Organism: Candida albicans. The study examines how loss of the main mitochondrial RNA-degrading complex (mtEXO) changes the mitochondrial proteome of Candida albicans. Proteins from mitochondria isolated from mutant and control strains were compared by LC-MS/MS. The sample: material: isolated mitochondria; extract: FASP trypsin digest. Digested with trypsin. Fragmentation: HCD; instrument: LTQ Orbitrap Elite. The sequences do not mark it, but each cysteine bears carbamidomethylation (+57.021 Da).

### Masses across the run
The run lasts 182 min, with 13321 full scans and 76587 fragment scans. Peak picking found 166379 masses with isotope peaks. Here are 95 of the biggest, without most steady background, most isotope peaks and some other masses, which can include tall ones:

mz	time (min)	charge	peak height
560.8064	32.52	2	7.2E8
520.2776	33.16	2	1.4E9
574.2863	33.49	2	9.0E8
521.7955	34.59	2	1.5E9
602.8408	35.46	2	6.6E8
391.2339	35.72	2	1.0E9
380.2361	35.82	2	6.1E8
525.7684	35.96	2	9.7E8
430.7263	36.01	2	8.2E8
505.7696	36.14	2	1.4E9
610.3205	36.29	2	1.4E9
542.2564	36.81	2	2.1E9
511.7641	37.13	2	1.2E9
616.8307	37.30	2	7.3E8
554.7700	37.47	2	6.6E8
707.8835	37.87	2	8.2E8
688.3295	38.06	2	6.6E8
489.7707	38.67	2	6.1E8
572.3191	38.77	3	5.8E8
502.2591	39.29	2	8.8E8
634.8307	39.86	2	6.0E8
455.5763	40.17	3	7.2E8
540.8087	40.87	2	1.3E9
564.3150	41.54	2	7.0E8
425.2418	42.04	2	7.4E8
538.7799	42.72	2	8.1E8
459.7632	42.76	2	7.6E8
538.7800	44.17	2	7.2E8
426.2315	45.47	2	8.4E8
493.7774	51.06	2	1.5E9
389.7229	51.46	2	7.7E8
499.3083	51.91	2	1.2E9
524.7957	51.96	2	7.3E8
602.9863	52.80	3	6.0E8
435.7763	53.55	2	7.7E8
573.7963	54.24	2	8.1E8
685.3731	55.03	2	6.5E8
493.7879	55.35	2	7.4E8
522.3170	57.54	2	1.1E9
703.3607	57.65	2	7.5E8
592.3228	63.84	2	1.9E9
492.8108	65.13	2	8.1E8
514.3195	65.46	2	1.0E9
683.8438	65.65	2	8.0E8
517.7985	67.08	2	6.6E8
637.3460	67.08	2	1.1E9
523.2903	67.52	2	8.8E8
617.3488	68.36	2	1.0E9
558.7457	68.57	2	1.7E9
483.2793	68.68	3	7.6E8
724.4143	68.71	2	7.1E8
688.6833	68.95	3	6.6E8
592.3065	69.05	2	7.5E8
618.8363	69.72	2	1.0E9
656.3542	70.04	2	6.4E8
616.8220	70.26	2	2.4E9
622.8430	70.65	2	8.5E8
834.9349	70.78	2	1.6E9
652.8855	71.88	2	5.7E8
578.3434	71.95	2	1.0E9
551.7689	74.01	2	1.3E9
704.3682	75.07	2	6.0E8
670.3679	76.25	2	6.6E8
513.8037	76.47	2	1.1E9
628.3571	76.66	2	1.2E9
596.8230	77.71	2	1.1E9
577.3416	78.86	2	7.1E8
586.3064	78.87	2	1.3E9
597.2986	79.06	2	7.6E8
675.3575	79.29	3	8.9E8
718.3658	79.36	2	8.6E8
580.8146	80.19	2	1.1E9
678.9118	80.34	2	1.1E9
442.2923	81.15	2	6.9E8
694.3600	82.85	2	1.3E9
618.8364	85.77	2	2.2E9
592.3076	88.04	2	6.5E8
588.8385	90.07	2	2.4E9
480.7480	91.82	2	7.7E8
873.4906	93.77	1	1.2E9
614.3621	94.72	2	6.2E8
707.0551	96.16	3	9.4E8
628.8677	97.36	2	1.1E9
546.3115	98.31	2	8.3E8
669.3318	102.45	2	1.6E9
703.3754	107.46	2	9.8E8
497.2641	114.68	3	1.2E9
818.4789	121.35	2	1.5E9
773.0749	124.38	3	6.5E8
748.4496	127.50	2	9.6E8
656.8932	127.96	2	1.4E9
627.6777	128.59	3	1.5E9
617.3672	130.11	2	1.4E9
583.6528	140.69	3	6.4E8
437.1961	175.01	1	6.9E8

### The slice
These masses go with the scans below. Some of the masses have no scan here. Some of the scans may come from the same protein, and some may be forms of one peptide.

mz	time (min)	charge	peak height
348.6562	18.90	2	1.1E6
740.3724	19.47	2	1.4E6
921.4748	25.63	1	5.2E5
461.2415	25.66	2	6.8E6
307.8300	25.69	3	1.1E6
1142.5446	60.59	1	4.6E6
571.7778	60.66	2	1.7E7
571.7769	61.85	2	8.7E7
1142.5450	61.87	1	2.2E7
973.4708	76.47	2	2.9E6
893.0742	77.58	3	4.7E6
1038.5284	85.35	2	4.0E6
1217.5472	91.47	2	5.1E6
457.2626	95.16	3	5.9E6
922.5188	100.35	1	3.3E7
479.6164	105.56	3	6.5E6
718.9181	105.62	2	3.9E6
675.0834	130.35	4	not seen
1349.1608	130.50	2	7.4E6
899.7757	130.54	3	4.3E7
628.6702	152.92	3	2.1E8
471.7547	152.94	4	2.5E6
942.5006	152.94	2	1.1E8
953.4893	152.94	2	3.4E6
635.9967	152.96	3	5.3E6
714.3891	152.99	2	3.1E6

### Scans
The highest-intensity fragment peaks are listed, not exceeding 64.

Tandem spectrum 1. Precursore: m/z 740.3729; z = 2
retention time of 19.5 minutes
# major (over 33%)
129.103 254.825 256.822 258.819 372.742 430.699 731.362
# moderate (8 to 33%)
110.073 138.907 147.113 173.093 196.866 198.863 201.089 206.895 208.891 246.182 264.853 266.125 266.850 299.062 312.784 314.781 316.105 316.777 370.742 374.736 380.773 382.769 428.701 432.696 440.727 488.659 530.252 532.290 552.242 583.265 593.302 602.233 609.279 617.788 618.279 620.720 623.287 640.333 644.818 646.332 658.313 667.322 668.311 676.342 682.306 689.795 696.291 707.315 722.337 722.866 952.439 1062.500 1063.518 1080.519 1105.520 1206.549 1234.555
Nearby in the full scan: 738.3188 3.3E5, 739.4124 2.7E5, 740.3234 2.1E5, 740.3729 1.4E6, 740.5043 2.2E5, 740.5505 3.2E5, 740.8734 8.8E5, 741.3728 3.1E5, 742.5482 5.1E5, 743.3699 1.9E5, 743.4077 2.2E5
Peak identities: y1-H2O = 129.10, prec-H2O^2+ = 731.36, b12^2+ = 667.32, y9 = 1080.52, y1 = 147.11, b6 = 658.31, a2 = 173.09, b11^2+ = 617.79, b2 = 201.09, y2 = 246.18, y11^2+ = 640.33, b11 = 1234.56, y9-NH3 = 1063.52, b11-NH3^2+ = 609.28, y9-H2O = 1062.50, b10 = 1105.52
Proposed peptides:
1. EAAKEEAPKEEVK + a sodium ion in place of a proton (+21.982 Da) (site open) (90%)
Source protein: GrpE protein homolog (MGE1, Q5A9E1)

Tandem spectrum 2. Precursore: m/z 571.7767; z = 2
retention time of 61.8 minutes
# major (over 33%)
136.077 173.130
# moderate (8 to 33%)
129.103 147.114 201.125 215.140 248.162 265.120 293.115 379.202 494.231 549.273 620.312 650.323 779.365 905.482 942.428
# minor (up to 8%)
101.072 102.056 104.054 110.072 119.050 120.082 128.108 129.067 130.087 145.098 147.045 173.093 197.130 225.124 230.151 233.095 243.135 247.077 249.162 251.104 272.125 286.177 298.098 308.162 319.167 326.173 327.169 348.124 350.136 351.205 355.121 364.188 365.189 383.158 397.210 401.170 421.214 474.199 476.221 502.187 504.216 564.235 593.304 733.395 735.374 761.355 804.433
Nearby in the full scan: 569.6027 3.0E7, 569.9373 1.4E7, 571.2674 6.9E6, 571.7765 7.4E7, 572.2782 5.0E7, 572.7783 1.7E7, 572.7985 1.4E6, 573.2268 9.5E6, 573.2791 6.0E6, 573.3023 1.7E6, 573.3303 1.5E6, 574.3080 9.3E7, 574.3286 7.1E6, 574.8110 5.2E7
Peak identities: a2 = 173.13, immonium Y = 136.08, y6 = 650.32, y8 = 942.43, b2 = 201.13, y7 = 779.37, internal-YE-CO = 265.12, y3 = 379.20, y2 = 248.16, y4 = 494.23, internal-YE = 293.12, y1 = 147.11, y1-H2O = 129.10, internal-GVD = 272.13, y7-H2O = 761.36, internal-YEG = 350.14, y1-NH3 = 130.09, immonium E = 102.06, y2-H2O = 230.15, y4-H2O = 476.22, internal-EGVD = 401.17, y5 = 593.30, b3 = 364.19, immonium M = 104.05, internal-MT = 233.10, internal-DMT = 348.12, internal-DM = 247.08
Proposed peptides:
1. SLYEGVDMTK (99%)
Source protein: GrpE protein homolog (MGE1, Q5A9E1)

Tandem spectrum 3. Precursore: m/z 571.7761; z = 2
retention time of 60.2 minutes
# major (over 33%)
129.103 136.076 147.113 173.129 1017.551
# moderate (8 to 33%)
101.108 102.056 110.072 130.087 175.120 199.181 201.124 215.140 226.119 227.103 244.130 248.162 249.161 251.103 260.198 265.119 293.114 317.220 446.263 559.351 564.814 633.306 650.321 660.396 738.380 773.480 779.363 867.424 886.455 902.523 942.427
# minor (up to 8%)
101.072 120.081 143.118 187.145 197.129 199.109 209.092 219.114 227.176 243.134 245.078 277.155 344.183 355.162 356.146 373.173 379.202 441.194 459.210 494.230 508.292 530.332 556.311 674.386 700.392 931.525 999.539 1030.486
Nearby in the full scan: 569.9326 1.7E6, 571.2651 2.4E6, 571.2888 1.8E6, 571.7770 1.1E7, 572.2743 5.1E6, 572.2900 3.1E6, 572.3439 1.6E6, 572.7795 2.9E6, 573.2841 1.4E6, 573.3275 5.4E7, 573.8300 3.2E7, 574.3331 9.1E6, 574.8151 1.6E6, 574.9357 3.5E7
The same precursor as scan 2, but 2 min earlier. Recurring here: scan 2's b2, y1, y2, y3, y4, y6, y7 and y8.
Peak identities: y1-H2O = 129.10, immonium Y = 136.08, a2 = 173.13, y1 = 147.11, y1-NH3 = 130.09, b2 = 201.12, y6 = 650.32, y8 = 942.43, immonium K = 101.11, y7 = 779.36, y2 = 248.16, immonium E = 102.06, y4 = 494.23, y3 = 379.20
Proposed peptides:
1. SLYEGVDMTK (99%)
Source protein: GrpE protein homolog (MGE1, Q5A9E1)

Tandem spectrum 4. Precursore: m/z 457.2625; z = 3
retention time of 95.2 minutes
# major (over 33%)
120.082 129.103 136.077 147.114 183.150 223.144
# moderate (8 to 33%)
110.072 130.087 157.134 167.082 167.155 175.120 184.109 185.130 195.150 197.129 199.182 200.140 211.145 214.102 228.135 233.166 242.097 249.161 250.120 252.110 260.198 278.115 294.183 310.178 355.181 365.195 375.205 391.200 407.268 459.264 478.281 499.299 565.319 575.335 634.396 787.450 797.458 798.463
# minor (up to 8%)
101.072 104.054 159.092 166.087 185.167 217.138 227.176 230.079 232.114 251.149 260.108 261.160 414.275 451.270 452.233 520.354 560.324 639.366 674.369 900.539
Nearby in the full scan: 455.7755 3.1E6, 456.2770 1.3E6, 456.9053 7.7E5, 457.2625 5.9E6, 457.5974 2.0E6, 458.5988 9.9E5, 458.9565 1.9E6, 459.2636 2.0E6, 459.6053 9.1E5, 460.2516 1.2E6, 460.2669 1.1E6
Peak identities: immonium Y = 136.08, y1-H2O = 129.10, y1 = 147.11, immonium H = 110.07, y1-NH3 = 130.09, internal-LNH = 365.20, b3-H2O = 355.18, y6 = 787.45, b2-H2O = 242.10, y2 = 310.18, internal-PILNH = 575.34, internal-ILNH = 478.28, y8^2+ = 499.30, b5-H2O = 565.32, a1 = 101.07, y5 = 674.37, y7 = 900.54, b4-H2O = 452.23, immonium M = 104.05, a2 = 232.11, b2 = 260.11, y4 = 560.32
Proposed peptides:
1. QMIPILNHIYK (99%)
Source protein: Protein MSS2, mitochondrial (MSS2, A0A1D8PP45)

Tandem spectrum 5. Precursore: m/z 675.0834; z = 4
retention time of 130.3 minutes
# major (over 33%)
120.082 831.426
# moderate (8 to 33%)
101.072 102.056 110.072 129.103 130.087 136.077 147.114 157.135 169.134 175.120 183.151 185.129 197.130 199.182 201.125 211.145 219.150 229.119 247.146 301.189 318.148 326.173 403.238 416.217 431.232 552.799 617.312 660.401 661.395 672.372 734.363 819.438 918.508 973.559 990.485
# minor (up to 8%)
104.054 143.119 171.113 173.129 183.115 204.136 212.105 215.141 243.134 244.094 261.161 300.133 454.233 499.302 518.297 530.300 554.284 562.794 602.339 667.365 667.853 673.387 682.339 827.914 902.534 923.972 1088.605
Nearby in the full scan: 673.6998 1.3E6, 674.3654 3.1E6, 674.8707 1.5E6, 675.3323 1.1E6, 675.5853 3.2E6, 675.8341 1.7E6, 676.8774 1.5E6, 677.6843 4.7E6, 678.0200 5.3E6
Peak identities: immonium F = 120.08, y3 = 301.19, y1-H2O = 129.10, immonium H = 110.07, y1 = 147.11, immonium Q = 101.07, b3 = 326.17, a2 = 201.13, b2 = 229.12, y6 = 617.31, immonium E = 102.06, y1-NH3 = 130.09, internal-PIDQ = 454.23, y2 = 204.14, y15^2+ = 827.91, b5 = 554.28, b6 = 682.34, immonium M = 104.05
Proposed peptides:
1. IDPIDQVFDPNLHEATFQMANPGK (90%)
Source protein: GrpE protein homolog (MGE1, Q5A9E1)

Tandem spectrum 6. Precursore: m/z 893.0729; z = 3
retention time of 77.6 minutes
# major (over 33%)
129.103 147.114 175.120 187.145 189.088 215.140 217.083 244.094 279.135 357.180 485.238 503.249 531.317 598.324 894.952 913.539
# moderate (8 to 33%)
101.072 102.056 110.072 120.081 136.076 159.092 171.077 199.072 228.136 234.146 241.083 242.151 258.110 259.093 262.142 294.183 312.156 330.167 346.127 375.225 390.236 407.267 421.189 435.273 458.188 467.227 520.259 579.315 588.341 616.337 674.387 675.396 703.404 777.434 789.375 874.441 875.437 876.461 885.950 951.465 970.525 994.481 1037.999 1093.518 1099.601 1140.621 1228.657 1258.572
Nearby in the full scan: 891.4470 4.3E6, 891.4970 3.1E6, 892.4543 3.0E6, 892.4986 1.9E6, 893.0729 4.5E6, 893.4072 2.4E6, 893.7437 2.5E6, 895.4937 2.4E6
Peak identities: b2 = 217.08, y8 = 913.54, a2 = 189.09, y1-H2O = 129.10, y1 = 147.11, b3 = 346.13, immonium Q = 101.07, immonium E = 102.06, y20^2+ = 1038.00, y10 = 1099.60, b2-H2O = 199.07, internal-EAQE = 458.19, y11 = 1228.66, internal-GAE = 258.11, y19^2+ = 994.48, y21-NH3^2+ = 1093.52, y2 = 262.14, y3 = 390.24, y6 = 703.40
Proposed peptides:
1. SEEEQSSGAESEAQEADPLAELKDK (90%)
Source protein: GrpE protein homolog (MGE1, Q5A9E1)

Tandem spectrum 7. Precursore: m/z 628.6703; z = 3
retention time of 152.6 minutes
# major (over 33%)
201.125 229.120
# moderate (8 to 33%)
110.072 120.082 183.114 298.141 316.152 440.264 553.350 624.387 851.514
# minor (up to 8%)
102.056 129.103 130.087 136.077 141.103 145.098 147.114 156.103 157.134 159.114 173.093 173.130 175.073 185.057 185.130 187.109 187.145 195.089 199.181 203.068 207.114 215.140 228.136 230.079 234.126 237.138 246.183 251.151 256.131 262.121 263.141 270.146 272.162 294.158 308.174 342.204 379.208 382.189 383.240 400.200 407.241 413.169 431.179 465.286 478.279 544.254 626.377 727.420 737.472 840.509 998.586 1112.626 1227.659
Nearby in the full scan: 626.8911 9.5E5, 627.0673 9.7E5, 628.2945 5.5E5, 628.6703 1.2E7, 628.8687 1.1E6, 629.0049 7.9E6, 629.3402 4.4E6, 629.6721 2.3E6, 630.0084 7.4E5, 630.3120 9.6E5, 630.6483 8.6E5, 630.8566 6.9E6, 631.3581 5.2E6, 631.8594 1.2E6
Peak identities: a2 = 201.13, b2 = 229.12, immonium F = 120.08, y6 = 624.39, y4 = 440.26, y8 = 851.51, immonium H = 110.07, y5 = 553.35, internal-LDS = 316.15, internal-LDS-H2O = 298.14, y7 = 737.47, y11 = 1227.66, y1 = 147.11, y9 = 998.59, y3 = 383.24, y1-H2O = 129.10, internal-DS = 203.07, y10 = 1112.63, y2 = 246.18, internal-GHV = 294.16, internal-LGH = 308.17, internal-GH = 195.09, y1-NH3 = 130.09, internal-DN = 230.08, internal-HV = 237.14, internal-DS-CO = 175.07, internal-DSLD = 431.18, internal-LA-CO = 157.13, b3 = 342.20, internal-NF = 262.12, internal-LGHV = 407.24, internal-NL = 228.14, internal-NF-CO = 234.13, internal-LA = 185.13, internal-DS-H2O = 185.06
Proposed peptides:
1. DLLDSLDNFNLALGHVK (99%)
Source protein: GrpE protein homolog (MGE1, Q5A9E1)

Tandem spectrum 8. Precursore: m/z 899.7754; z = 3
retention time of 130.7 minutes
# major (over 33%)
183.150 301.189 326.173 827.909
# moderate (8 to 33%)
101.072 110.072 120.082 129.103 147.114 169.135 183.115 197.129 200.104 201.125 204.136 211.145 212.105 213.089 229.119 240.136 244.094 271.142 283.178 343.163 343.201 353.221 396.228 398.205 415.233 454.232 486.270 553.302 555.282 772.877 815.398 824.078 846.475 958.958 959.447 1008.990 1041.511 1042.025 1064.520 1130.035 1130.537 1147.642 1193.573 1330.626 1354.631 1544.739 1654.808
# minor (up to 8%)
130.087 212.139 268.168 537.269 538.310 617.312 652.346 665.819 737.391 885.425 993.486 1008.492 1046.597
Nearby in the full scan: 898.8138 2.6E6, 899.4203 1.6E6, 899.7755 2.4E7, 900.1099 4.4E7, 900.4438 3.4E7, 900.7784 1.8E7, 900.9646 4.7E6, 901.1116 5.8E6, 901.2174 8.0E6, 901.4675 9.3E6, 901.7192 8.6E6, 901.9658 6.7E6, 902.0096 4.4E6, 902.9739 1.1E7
Same neutral mass as scan 5, in a different charge state and at about the same time. Recurring here: scan 5's b2, b3, y1, y2, y3, y6 and y15^2+.
Peak identities: y3 = 301.19, internal-PI-CO = 183.15, b3 = 326.17, y15^2+ = 827.91, internal-DQ = 244.09, b2 = 229.12, internal-PIDQ = 454.23, internal-PI = 211.15, y20^2+ isotope = 1130.54, internal-PIDQV = 553.30, y10 = 1064.52, y4 = 415.23, a2 = 201.13, immonium H = 110.07, y2 = 204.14, y17^2+ = 958.96, internal-PN = 212.11, y1-H2O = 129.10, y12 = 1330.63, y1 = 147.11, immonium F = 120.08, y20^2+ = 1130.04, y11 = 1193.57, y5 = 486.27, y15 = 1654.81, y18^2+ isotope = 1008.99, internal-DQV = 343.16, y4-NH3 = 398.21, y3-H2O = 283.18, immonium Q = 101.07, internal-DP = 213.09, y6 = 617.31, y18^2+ = 1008.49, y9 = 993.49, y12^2+ = 665.82, y16^2+ = 885.43, y1-NH3 = 130.09
Proposed peptides:
1. IDPIDQVFDPNLHEATFQMANPGK (99%)
Source protein: GrpE protein homolog (MGE1, Q5A9E1)

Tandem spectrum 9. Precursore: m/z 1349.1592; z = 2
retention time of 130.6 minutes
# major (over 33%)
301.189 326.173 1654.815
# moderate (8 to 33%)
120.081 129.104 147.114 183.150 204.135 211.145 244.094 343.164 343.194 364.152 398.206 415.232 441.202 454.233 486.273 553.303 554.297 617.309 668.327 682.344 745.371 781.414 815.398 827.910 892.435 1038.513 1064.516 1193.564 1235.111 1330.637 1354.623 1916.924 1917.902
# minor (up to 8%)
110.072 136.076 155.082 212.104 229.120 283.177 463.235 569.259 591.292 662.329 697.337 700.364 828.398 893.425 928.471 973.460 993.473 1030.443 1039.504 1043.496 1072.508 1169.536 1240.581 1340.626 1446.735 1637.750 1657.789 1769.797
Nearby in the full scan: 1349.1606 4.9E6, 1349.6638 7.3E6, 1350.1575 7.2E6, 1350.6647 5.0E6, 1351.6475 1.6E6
The same neutral mass as scan 8, at another charge and at about the same time. The peaks in common include that scan's y5, y6, y9, y10, y11, y12, y15 and y15^2+.
Peak identities: y3 = 301.19, b3 = 326.17, y15 = 1654.82, internal-PIDQ = 454.23, b7 = 781.41, internal-PI-CO = 183.15, internal-PIDQV = 553.30, y4 = 415.23, b6 = 682.34, y2 = 204.14, y22^2+ = 1235.11, internal-DQ = 244.09, y1-H2O = 129.10, y10 = 1064.52, y17 = 1916.92, internal-DQV = 343.16, y15^2+ = 827.91, y12 = 1330.64, internal-PI = 211.15, y1 = 147.11, immonium F = 120.08, y5 = 486.27, y7 = 745.37, internal-DPID = 441.20, y8 = 892.44, y6 = 617.31, y11 = 1193.56, y4-NH3 = 398.21, y9 = 993.47, b8 = 928.47, internal-PNLHEA = 662.33, b2 = 229.12, y3-H2O = 283.18, prec-NH3^2+ = 1340.63, y19^2+ = 1072.51, immonium H = 110.07, internal-PNLHE = 591.29, b9 = 1043.50, y15-NH3 = 1637.75, internal-PG = 155.08, internal-PN = 212.10
Proposed peptides:
1. IDPIDQVFDPNLHEATFQMANPGK (99%)
Source protein: GrpE protein homolog (MGE1, Q5A9E1)

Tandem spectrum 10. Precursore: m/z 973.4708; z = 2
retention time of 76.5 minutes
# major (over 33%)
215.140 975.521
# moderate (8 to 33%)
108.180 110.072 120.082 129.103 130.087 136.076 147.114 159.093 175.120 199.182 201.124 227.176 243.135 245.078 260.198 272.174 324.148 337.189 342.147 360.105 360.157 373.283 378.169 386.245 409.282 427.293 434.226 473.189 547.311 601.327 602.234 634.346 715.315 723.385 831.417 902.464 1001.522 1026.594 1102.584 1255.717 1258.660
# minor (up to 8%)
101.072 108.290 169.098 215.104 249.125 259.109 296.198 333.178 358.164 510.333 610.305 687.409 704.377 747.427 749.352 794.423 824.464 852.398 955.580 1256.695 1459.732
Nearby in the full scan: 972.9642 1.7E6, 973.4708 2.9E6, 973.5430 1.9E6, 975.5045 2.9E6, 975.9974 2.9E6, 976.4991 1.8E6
Peak identities: a2 = 215.14, y1 = 147.11, y1-H2O = 129.10, b2 = 243.14, immonium Y = 136.08, b6 = 715.32, immonium H = 110.07, y1-NH3 = 130.09, internal-VDEE = 473.19, y2 = 260.20, y3 = 373.28, immonium Q = 101.07, y7 = 824.46, y6 = 687.41
Proposed peptides:
1. EIVDEEDYQHANELIK via the M+1 peak (90%)
Source protein: Protein MSS2, mitochondrial (MSS2, A0A1D8PP45)

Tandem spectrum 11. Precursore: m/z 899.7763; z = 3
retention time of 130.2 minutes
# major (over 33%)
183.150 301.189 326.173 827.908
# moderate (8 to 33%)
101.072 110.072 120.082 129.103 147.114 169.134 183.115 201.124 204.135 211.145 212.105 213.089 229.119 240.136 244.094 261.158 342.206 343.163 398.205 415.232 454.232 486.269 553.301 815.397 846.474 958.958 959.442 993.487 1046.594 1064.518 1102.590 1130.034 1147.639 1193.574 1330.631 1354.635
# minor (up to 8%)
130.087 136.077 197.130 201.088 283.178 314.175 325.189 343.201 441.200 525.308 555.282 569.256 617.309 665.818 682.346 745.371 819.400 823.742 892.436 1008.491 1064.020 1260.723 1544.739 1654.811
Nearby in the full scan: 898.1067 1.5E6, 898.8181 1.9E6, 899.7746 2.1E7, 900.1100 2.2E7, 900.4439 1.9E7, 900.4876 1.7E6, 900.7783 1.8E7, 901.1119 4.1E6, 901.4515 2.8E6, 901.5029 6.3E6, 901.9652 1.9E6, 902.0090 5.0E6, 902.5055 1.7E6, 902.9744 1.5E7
The same neutral mass as scan 5, at another charge and at about the same time. The peaks in common include that scan's b2, b3, b6, y1, y2, y3, y6 and y15^2+.
Peak identities: y3 = 301.19, internal-PI-CO = 183.15, b3 = 326.17, y15^2+ = 827.91, b2 = 229.12, internal-DQ = 244.09, internal-PI = 211.15, internal-PIDQ = 454.23, y4 = 415.23, a2 = 201.12, y10 = 1064.52, y2 = 204.14, immonium H = 110.07, y1 = 147.11, internal-PIDQV = 553.30, y17^2+ = 958.96, y20^2+ = 1130.03, internal-PN = 212.11, internal-DQV = 343.16, immonium F = 120.08, y1-H2O = 129.10, y11 = 1193.57, y12 = 1330.63, y4-NH3 = 398.21, internal-DP = 213.09, y9 = 993.49, y5 = 486.27, immonium Q = 101.07, y3-H2O = 283.18, y8 = 892.44, y12^2+ = 665.82, internal-PNL = 325.19, y6 = 617.31, internal-EA = 201.09, y15-NH3^2+ = 819.40, y18^2+ = 1008.49, y1-NH3 = 130.09, y22^3+ = 823.74, y15 = 1654.81, b6 = 682.35, y7 = 745.37, internal-DPID = 441.20
Proposed peptides:
1. IDPIDQVFDPNLHEATFQMANPGK (99%)
Source protein: GrpE protein homolog (MGE1, Q5A9E1)

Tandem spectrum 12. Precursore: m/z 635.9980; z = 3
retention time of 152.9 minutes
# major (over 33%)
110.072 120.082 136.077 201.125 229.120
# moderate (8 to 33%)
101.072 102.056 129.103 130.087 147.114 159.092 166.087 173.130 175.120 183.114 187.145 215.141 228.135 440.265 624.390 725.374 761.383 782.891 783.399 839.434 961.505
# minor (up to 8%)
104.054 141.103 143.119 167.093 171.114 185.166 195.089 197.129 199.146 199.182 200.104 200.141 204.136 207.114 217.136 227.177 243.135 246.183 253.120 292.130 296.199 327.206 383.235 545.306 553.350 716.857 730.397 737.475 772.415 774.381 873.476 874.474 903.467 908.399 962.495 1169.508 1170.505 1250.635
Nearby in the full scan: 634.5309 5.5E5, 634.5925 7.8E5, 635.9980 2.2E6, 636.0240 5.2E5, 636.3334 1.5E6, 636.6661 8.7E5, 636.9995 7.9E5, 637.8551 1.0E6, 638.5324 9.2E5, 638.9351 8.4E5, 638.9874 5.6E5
Against scan 7, the neutral mass is about 21.98 Da heavier. Recurring here: scan 7's b2, y1, y2, y3, y4, y5, y6 and y7.
Peak identities: a2 = 201.13, immonium F = 120.08, immonium H = 110.07, b2 = 229.12, y1-H2O = 129.10, y1 = 147.11, y14^2+ isotope = 783.40, y14^2+ = 782.89, y6 = 624.39, y15^2+ = 839.43, y13^2+ = 725.37, internal-NL = 228.14, y4 = 440.27, y1-NH3 = 130.09, y2 = 246.18, internal-LG-CO = 143.12, y5 = 553.35, y3 = 383.24, internal-GH-CO = 167.09, y13-NH3^2+ = 716.86, y7 = 737.48, b8 = 908.40, internal-LL-CO = 199.18, internal-GH = 195.09, b10 isotope = 1170.51, y14-NH3^2+ = 774.38, internal-NL-CO = 200.14, b10 = 1169.51, internal-LL = 227.18, internal-LG = 171.11
Proposed peptides:
1. DLLDSLDNFNLALGHVK and a sodium ion in place of a proton (+21.982 Da), position not fixed by the fragments (90%)
Source protein: GrpE protein homolog (MGE1, Q5A9E1)

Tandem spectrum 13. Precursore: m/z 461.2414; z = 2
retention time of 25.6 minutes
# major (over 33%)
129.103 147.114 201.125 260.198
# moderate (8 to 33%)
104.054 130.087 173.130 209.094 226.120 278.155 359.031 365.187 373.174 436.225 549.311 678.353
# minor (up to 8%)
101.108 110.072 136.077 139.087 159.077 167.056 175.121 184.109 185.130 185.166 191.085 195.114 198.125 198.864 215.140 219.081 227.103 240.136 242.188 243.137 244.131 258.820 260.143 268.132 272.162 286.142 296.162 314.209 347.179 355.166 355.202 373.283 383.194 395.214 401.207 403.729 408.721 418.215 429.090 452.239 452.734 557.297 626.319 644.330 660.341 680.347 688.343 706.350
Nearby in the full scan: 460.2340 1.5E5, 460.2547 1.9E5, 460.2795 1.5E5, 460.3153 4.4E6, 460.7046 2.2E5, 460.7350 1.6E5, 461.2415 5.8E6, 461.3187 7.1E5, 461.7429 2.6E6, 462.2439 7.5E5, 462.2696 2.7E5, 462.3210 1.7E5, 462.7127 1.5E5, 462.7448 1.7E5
Peak identities: y1-H2O = 129.10, y1 = 147.11, y6 = 678.35, y1-NH3 = 130.09, b2-H2O = 226.12, y3 = 365.19, y5 = 549.31, y2 = 278.16, y4 = 436.23, immonium M = 104.05, b3 = 373.17, b2 = 244.13, y7^2+ = 403.73, y6-H2O = 660.34, b3-H2O = 355.17, internal-EL-CO = 215.14, b2-NH3 = 227.10, y7-NH3^2+ = 395.21, internal-EL = 243.14, immonium K = 101.11, internal-LAS = 272.16, b6-H2O = 626.32, prec-H2O^2+ = 452.24, internal-ELAS = 401.21, y2-H2O = 260.14, internal-SM-CO = 191.09, internal-LA = 185.13, b6 = 644.33, y3-H2O = 347.18, internal-SM = 219.08, y4-H2O = 418.22, internal-AS = 159.08, b5 = 557.30
Proposed peptides:
1. DKELASMK (99%)
Source protein: GrpE protein homolog (MGE1, Q5A9E1)

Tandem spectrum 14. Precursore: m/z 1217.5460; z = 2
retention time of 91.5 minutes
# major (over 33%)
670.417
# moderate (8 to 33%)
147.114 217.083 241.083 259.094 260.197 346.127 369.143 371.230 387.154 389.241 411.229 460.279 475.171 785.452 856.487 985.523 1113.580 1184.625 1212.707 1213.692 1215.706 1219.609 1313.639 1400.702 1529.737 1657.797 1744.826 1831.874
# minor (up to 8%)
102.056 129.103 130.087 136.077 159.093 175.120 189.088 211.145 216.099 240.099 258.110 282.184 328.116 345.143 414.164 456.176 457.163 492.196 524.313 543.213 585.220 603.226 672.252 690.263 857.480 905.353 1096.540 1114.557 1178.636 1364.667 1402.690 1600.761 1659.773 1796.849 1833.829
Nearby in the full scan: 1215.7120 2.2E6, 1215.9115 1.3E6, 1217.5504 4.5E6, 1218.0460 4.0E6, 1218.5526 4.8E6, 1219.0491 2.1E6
Against scan 6, the neutral mass is about 243.12 Da lighter. Shared peaks include scan 6's b2, b3 and y1. Shifted by that mass: that scan's y6 to 460.28 (y4 here), y8 to 670.42 (y6 here), y10 to 856.49 (y8 here), y11 to 985.52 (y9 here).
Peak identities: y6 = 670.42, y13 = 1400.70, b2 = 217.08, y11 = 1184.63, b3 = 346.13, y4 = 460.28, y8 = 856.49, y3 = 389.24, y9 = 985.52, y17 = 1744.83, internal-EE = 259.09, y14 = 1529.74, y16 = 1657.80, y7 = 785.45, y18 = 1831.87, internal-EE-H2O = 241.08, b4 = 475.17, y3-H2O = 371.23, y1 = 147.11, y10 = 1113.58, internal-PLAE = 411.23, internal-EEQ-H2O = 369.14, y2 = 260.20, internal-EEQ = 387.15, b6-H2O = 672.25, y15 = 1600.76, b6 = 690.26, b4-H2O = 457.16, a2 = 189.09, internal-EQ = 258.11, b5 = 603.23, b5-H2O = 585.22, b3-H2O = 328.12, immonium E = 102.06, internal-PLAEL = 524.31, b9 = 905.35, y1-H2O = 129.10, y1-NH3 = 130.09, y10-NH3 = 1096.54, internal-PL = 211.15, internal-EQS = 345.14, internal-EQ-H2O = 240.10, internal-PLA = 282.18, internal-QS = 216.10
Proposed peptides:
1. SEEEQSSGAESEAQEADPLAELK (99%)
Source protein: GrpE protein homolog (MGE1, Q5A9E1)

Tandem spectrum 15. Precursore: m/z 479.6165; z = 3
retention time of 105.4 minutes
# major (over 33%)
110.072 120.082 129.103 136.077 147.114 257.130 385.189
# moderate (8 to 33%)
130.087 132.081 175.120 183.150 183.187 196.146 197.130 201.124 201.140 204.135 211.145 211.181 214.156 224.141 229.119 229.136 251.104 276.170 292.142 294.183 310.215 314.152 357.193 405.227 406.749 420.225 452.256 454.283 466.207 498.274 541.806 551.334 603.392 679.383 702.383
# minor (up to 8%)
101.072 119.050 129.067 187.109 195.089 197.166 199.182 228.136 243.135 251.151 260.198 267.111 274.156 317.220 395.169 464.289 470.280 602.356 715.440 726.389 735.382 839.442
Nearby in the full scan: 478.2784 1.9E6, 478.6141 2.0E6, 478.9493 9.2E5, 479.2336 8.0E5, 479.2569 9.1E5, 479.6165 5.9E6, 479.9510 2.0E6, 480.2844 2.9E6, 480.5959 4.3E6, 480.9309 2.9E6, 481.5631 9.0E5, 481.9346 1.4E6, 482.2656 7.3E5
Peak identities: immonium F = 120.08, immonium H = 110.07, y1-H2O = 129.10, y1 = 147.11, y1-NH3 = 130.09, y3^2+ = 197.13, y2 = 294.18, y5 = 603.39, y2-H2O = 276.17, a2 = 214.16, internal-PLV = 310.22, b2-H2O = 224.14, b4-H2O = 452.26, b6-H2O = 679.38, y9^2+ = 541.81, a1 = 101.07
Proposed peptides:
1. QLIDINHPLVFK (90%)
Source protein: Protein MSS2, mitochondrial (MSS2, A0A1D8PP45)

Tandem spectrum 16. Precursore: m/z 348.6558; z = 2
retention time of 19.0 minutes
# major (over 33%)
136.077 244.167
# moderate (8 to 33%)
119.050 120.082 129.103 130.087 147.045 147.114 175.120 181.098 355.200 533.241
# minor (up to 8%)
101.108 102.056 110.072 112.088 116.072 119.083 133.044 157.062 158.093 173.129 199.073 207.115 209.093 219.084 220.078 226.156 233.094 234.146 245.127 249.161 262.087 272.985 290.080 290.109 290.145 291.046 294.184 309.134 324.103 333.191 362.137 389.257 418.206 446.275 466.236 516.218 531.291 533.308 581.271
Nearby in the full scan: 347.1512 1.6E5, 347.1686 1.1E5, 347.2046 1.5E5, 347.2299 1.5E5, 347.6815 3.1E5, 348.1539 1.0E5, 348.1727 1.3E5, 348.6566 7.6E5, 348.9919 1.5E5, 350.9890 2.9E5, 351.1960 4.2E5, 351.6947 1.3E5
Peak identities: nothing assigned
Proposed peptides: not identified

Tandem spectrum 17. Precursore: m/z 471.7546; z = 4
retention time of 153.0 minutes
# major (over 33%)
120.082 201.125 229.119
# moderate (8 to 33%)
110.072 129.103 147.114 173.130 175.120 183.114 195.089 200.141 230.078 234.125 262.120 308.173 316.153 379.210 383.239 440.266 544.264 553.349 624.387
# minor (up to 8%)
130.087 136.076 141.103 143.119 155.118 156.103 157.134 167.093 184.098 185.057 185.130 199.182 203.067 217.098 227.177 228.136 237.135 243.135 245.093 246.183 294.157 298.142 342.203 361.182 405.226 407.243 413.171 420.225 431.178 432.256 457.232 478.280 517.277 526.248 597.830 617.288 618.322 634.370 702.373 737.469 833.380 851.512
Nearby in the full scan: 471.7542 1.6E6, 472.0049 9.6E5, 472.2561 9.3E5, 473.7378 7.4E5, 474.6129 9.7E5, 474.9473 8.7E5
Same neutral mass as scan 7, in a different charge state and at about the same time. The peaks in common include that scan's y1, y2, y3, y4, y5, y6, y7 and y8.
Peak identities: a2 = 201.13, immonium F = 120.08, b2 = 229.12, y6 = 624.39, y5 = 553.35, y4 = 440.27, immonium H = 110.07, internal-LGH = 308.17, internal-GH = 195.09, internal-LDS = 316.15, y1 = 147.11, internal-ALGH = 379.21, internal-DN = 230.08, internal-NF-CO = 234.13, y1-H2O = 129.10, internal-NF = 262.12, internal-NL-CO = 200.14, b5 = 544.26, y3 = 383.24, y8 = 851.51, y7 = 737.47, internal-DS = 203.07, internal-LDS-H2O = 298.14, internal-LA-CO = 157.13, y2 = 246.18, y1-NH3 = 130.09, internal-GHV = 294.16, internal-DS-H2O = 185.06, b3 = 342.20, internal-HV = 237.14, b4 = 457.23, internal-LL-CO = 199.18, internal-NL = 228.14, internal-GH-CO = 167.09, internal-LGHV = 407.24, internal-DSLD = 431.18, internal-LL = 227.18, b5-H2O = 526.25, internal-LA = 185.13
Proposed peptides:
1. DLLDSLDNFNLALGHVK (99%)
Source protein: GrpE protein homolog (MGE1, Q5A9E1)

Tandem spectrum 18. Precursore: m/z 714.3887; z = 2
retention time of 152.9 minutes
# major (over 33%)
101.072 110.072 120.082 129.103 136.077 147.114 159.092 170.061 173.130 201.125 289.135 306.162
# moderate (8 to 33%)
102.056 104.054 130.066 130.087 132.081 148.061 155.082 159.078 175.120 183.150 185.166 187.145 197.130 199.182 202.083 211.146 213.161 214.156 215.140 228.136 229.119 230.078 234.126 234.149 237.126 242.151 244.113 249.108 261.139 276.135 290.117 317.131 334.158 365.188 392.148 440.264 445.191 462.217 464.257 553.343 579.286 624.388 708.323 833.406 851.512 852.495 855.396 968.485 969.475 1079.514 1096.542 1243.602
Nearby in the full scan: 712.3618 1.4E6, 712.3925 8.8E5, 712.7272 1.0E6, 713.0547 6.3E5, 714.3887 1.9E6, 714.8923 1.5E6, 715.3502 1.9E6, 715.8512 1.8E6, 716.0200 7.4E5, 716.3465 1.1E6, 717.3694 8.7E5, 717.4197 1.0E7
Relative to scan 7, this peptide measures about 456.23 Da lighter. The peaks in common include that scan's y1, y4, y5, y6 and y8.
Peak identities: immonium F = 120.08, a2 = 173.13, y1-H2O = 129.10, b2 = 201.13, immonium H = 110.07, y1 = 147.11, y1-NH3 = 130.09, y6 = 624.39, y4 = 440.26, y8 = 851.51, internal-ALG = 242.15, y5 = 553.34
Proposed peptides:
1. SLDNFNLALGHVK (85%)
Source protein: GrpE protein homolog (MGE1, Q5A9E1)

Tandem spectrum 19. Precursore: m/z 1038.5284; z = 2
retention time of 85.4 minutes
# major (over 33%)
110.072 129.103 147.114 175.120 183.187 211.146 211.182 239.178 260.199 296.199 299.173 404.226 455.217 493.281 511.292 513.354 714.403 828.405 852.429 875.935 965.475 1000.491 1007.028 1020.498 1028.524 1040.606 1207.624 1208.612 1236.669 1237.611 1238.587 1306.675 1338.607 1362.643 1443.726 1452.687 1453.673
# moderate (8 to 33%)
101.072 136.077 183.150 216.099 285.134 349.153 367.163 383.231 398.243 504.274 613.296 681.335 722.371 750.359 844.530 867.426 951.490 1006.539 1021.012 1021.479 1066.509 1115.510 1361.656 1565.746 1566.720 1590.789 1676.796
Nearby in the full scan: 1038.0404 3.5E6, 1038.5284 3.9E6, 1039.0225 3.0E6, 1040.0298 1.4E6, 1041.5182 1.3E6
Peak identities: prec-H2O^2+ = 1028.52, y1 = 175.12, y10 = 1207.62, immonium H = 110.07, y7 = 852.43, y11 = 1306.68, y12 = 1443.73, y12^2+ = 722.37, y13 = 1590.79, b4-H2O = 367.16, immonium Y = 136.08, b6-H2O = 613.30, b7-H2O = 750.36, y8 = 951.49, b8 = 867.43, immonium Q = 101.07
Proposed peptides:
1. EPGTVFHVQQVGYTLNER via the M+2 peak (90%)
Source protein: GrpE protein homolog (MGE1, Q5A9E1)

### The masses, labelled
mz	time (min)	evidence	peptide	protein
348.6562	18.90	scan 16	unknown	-
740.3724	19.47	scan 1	EAAKEEAPKEEVK with a sodium ion in place of a proton (+21.982 Da) (unlocalised)	MGE1
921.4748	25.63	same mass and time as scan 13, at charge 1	DKELASMK	MGE1
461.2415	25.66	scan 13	DKELASMK	MGE1
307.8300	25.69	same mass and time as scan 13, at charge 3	DKELASMK	MGE1
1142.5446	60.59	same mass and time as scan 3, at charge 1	SLYEGVDMTK	MGE1
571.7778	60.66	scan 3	SLYEGVDMTK	MGE1
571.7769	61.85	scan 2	SLYEGVDMTK	MGE1
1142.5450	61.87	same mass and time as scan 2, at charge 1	SLYEGVDMTK	MGE1
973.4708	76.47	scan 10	EIVDEEDYQHANELIK via the M+1 peak	MSS2
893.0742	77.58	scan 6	SEEEQSSGAESEAQEADPLAELKDK	MGE1
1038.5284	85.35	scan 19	EPGTVFHVQQVGYTLNER via the M+2 peak	MGE1
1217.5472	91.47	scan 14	SEEEQSSGAESEAQEADPLAELK	MGE1
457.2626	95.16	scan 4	QMIPILNHIYK	MSS2
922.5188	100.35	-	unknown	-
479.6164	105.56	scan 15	QLIDINHPLVFK	MSS2
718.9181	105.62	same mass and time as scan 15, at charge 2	QLIDINHPLVFK	MSS2
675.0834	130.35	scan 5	IDPIDQVFDPNLHEATFQMANPGK	MGE1
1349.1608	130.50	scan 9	IDPIDQVFDPNLHEATFQMANPGK	MGE1
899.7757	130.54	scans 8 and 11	IDPIDQVFDPNLHEATFQMANPGK	MGE1
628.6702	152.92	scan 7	DLLDSLDNFNLALGHVK	MGE1
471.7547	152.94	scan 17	DLLDSLDNFNLALGHVK	MGE1
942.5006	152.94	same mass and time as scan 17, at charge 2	DLLDSLDNFNLALGHVK	MGE1
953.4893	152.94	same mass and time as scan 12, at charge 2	DLLDSLDNFNLALGHVK and a sodium ion in place of a proton (+21.982 Da), position not fixed by the fragments	MGE1
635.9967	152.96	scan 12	DLLDSLDNFNLALGHVK + a sodium ion in place of a proton (+21.982 Da) (site open)	MGE1
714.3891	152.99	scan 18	SLDNFNLALGHVK	MGE1

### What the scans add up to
- Scans 1, 2, 3, 5, 6, 7, 8, 9, 11, 12, 13, 14, 17, 18 and 19: 9 peptides of GrpE protein homolog (MGE1, Q5A9E1). These scans cover residues 49-86, 91-98, 133-149, 161-170 and 185-226 of its 242 residues.
- Scans 4, 10 and 15: 3 peptides of Protein MSS2, mitochondrial (MSS2, A0A1D8PP45). These scans cover residues 72-82 and 160-187 of its 421 residues.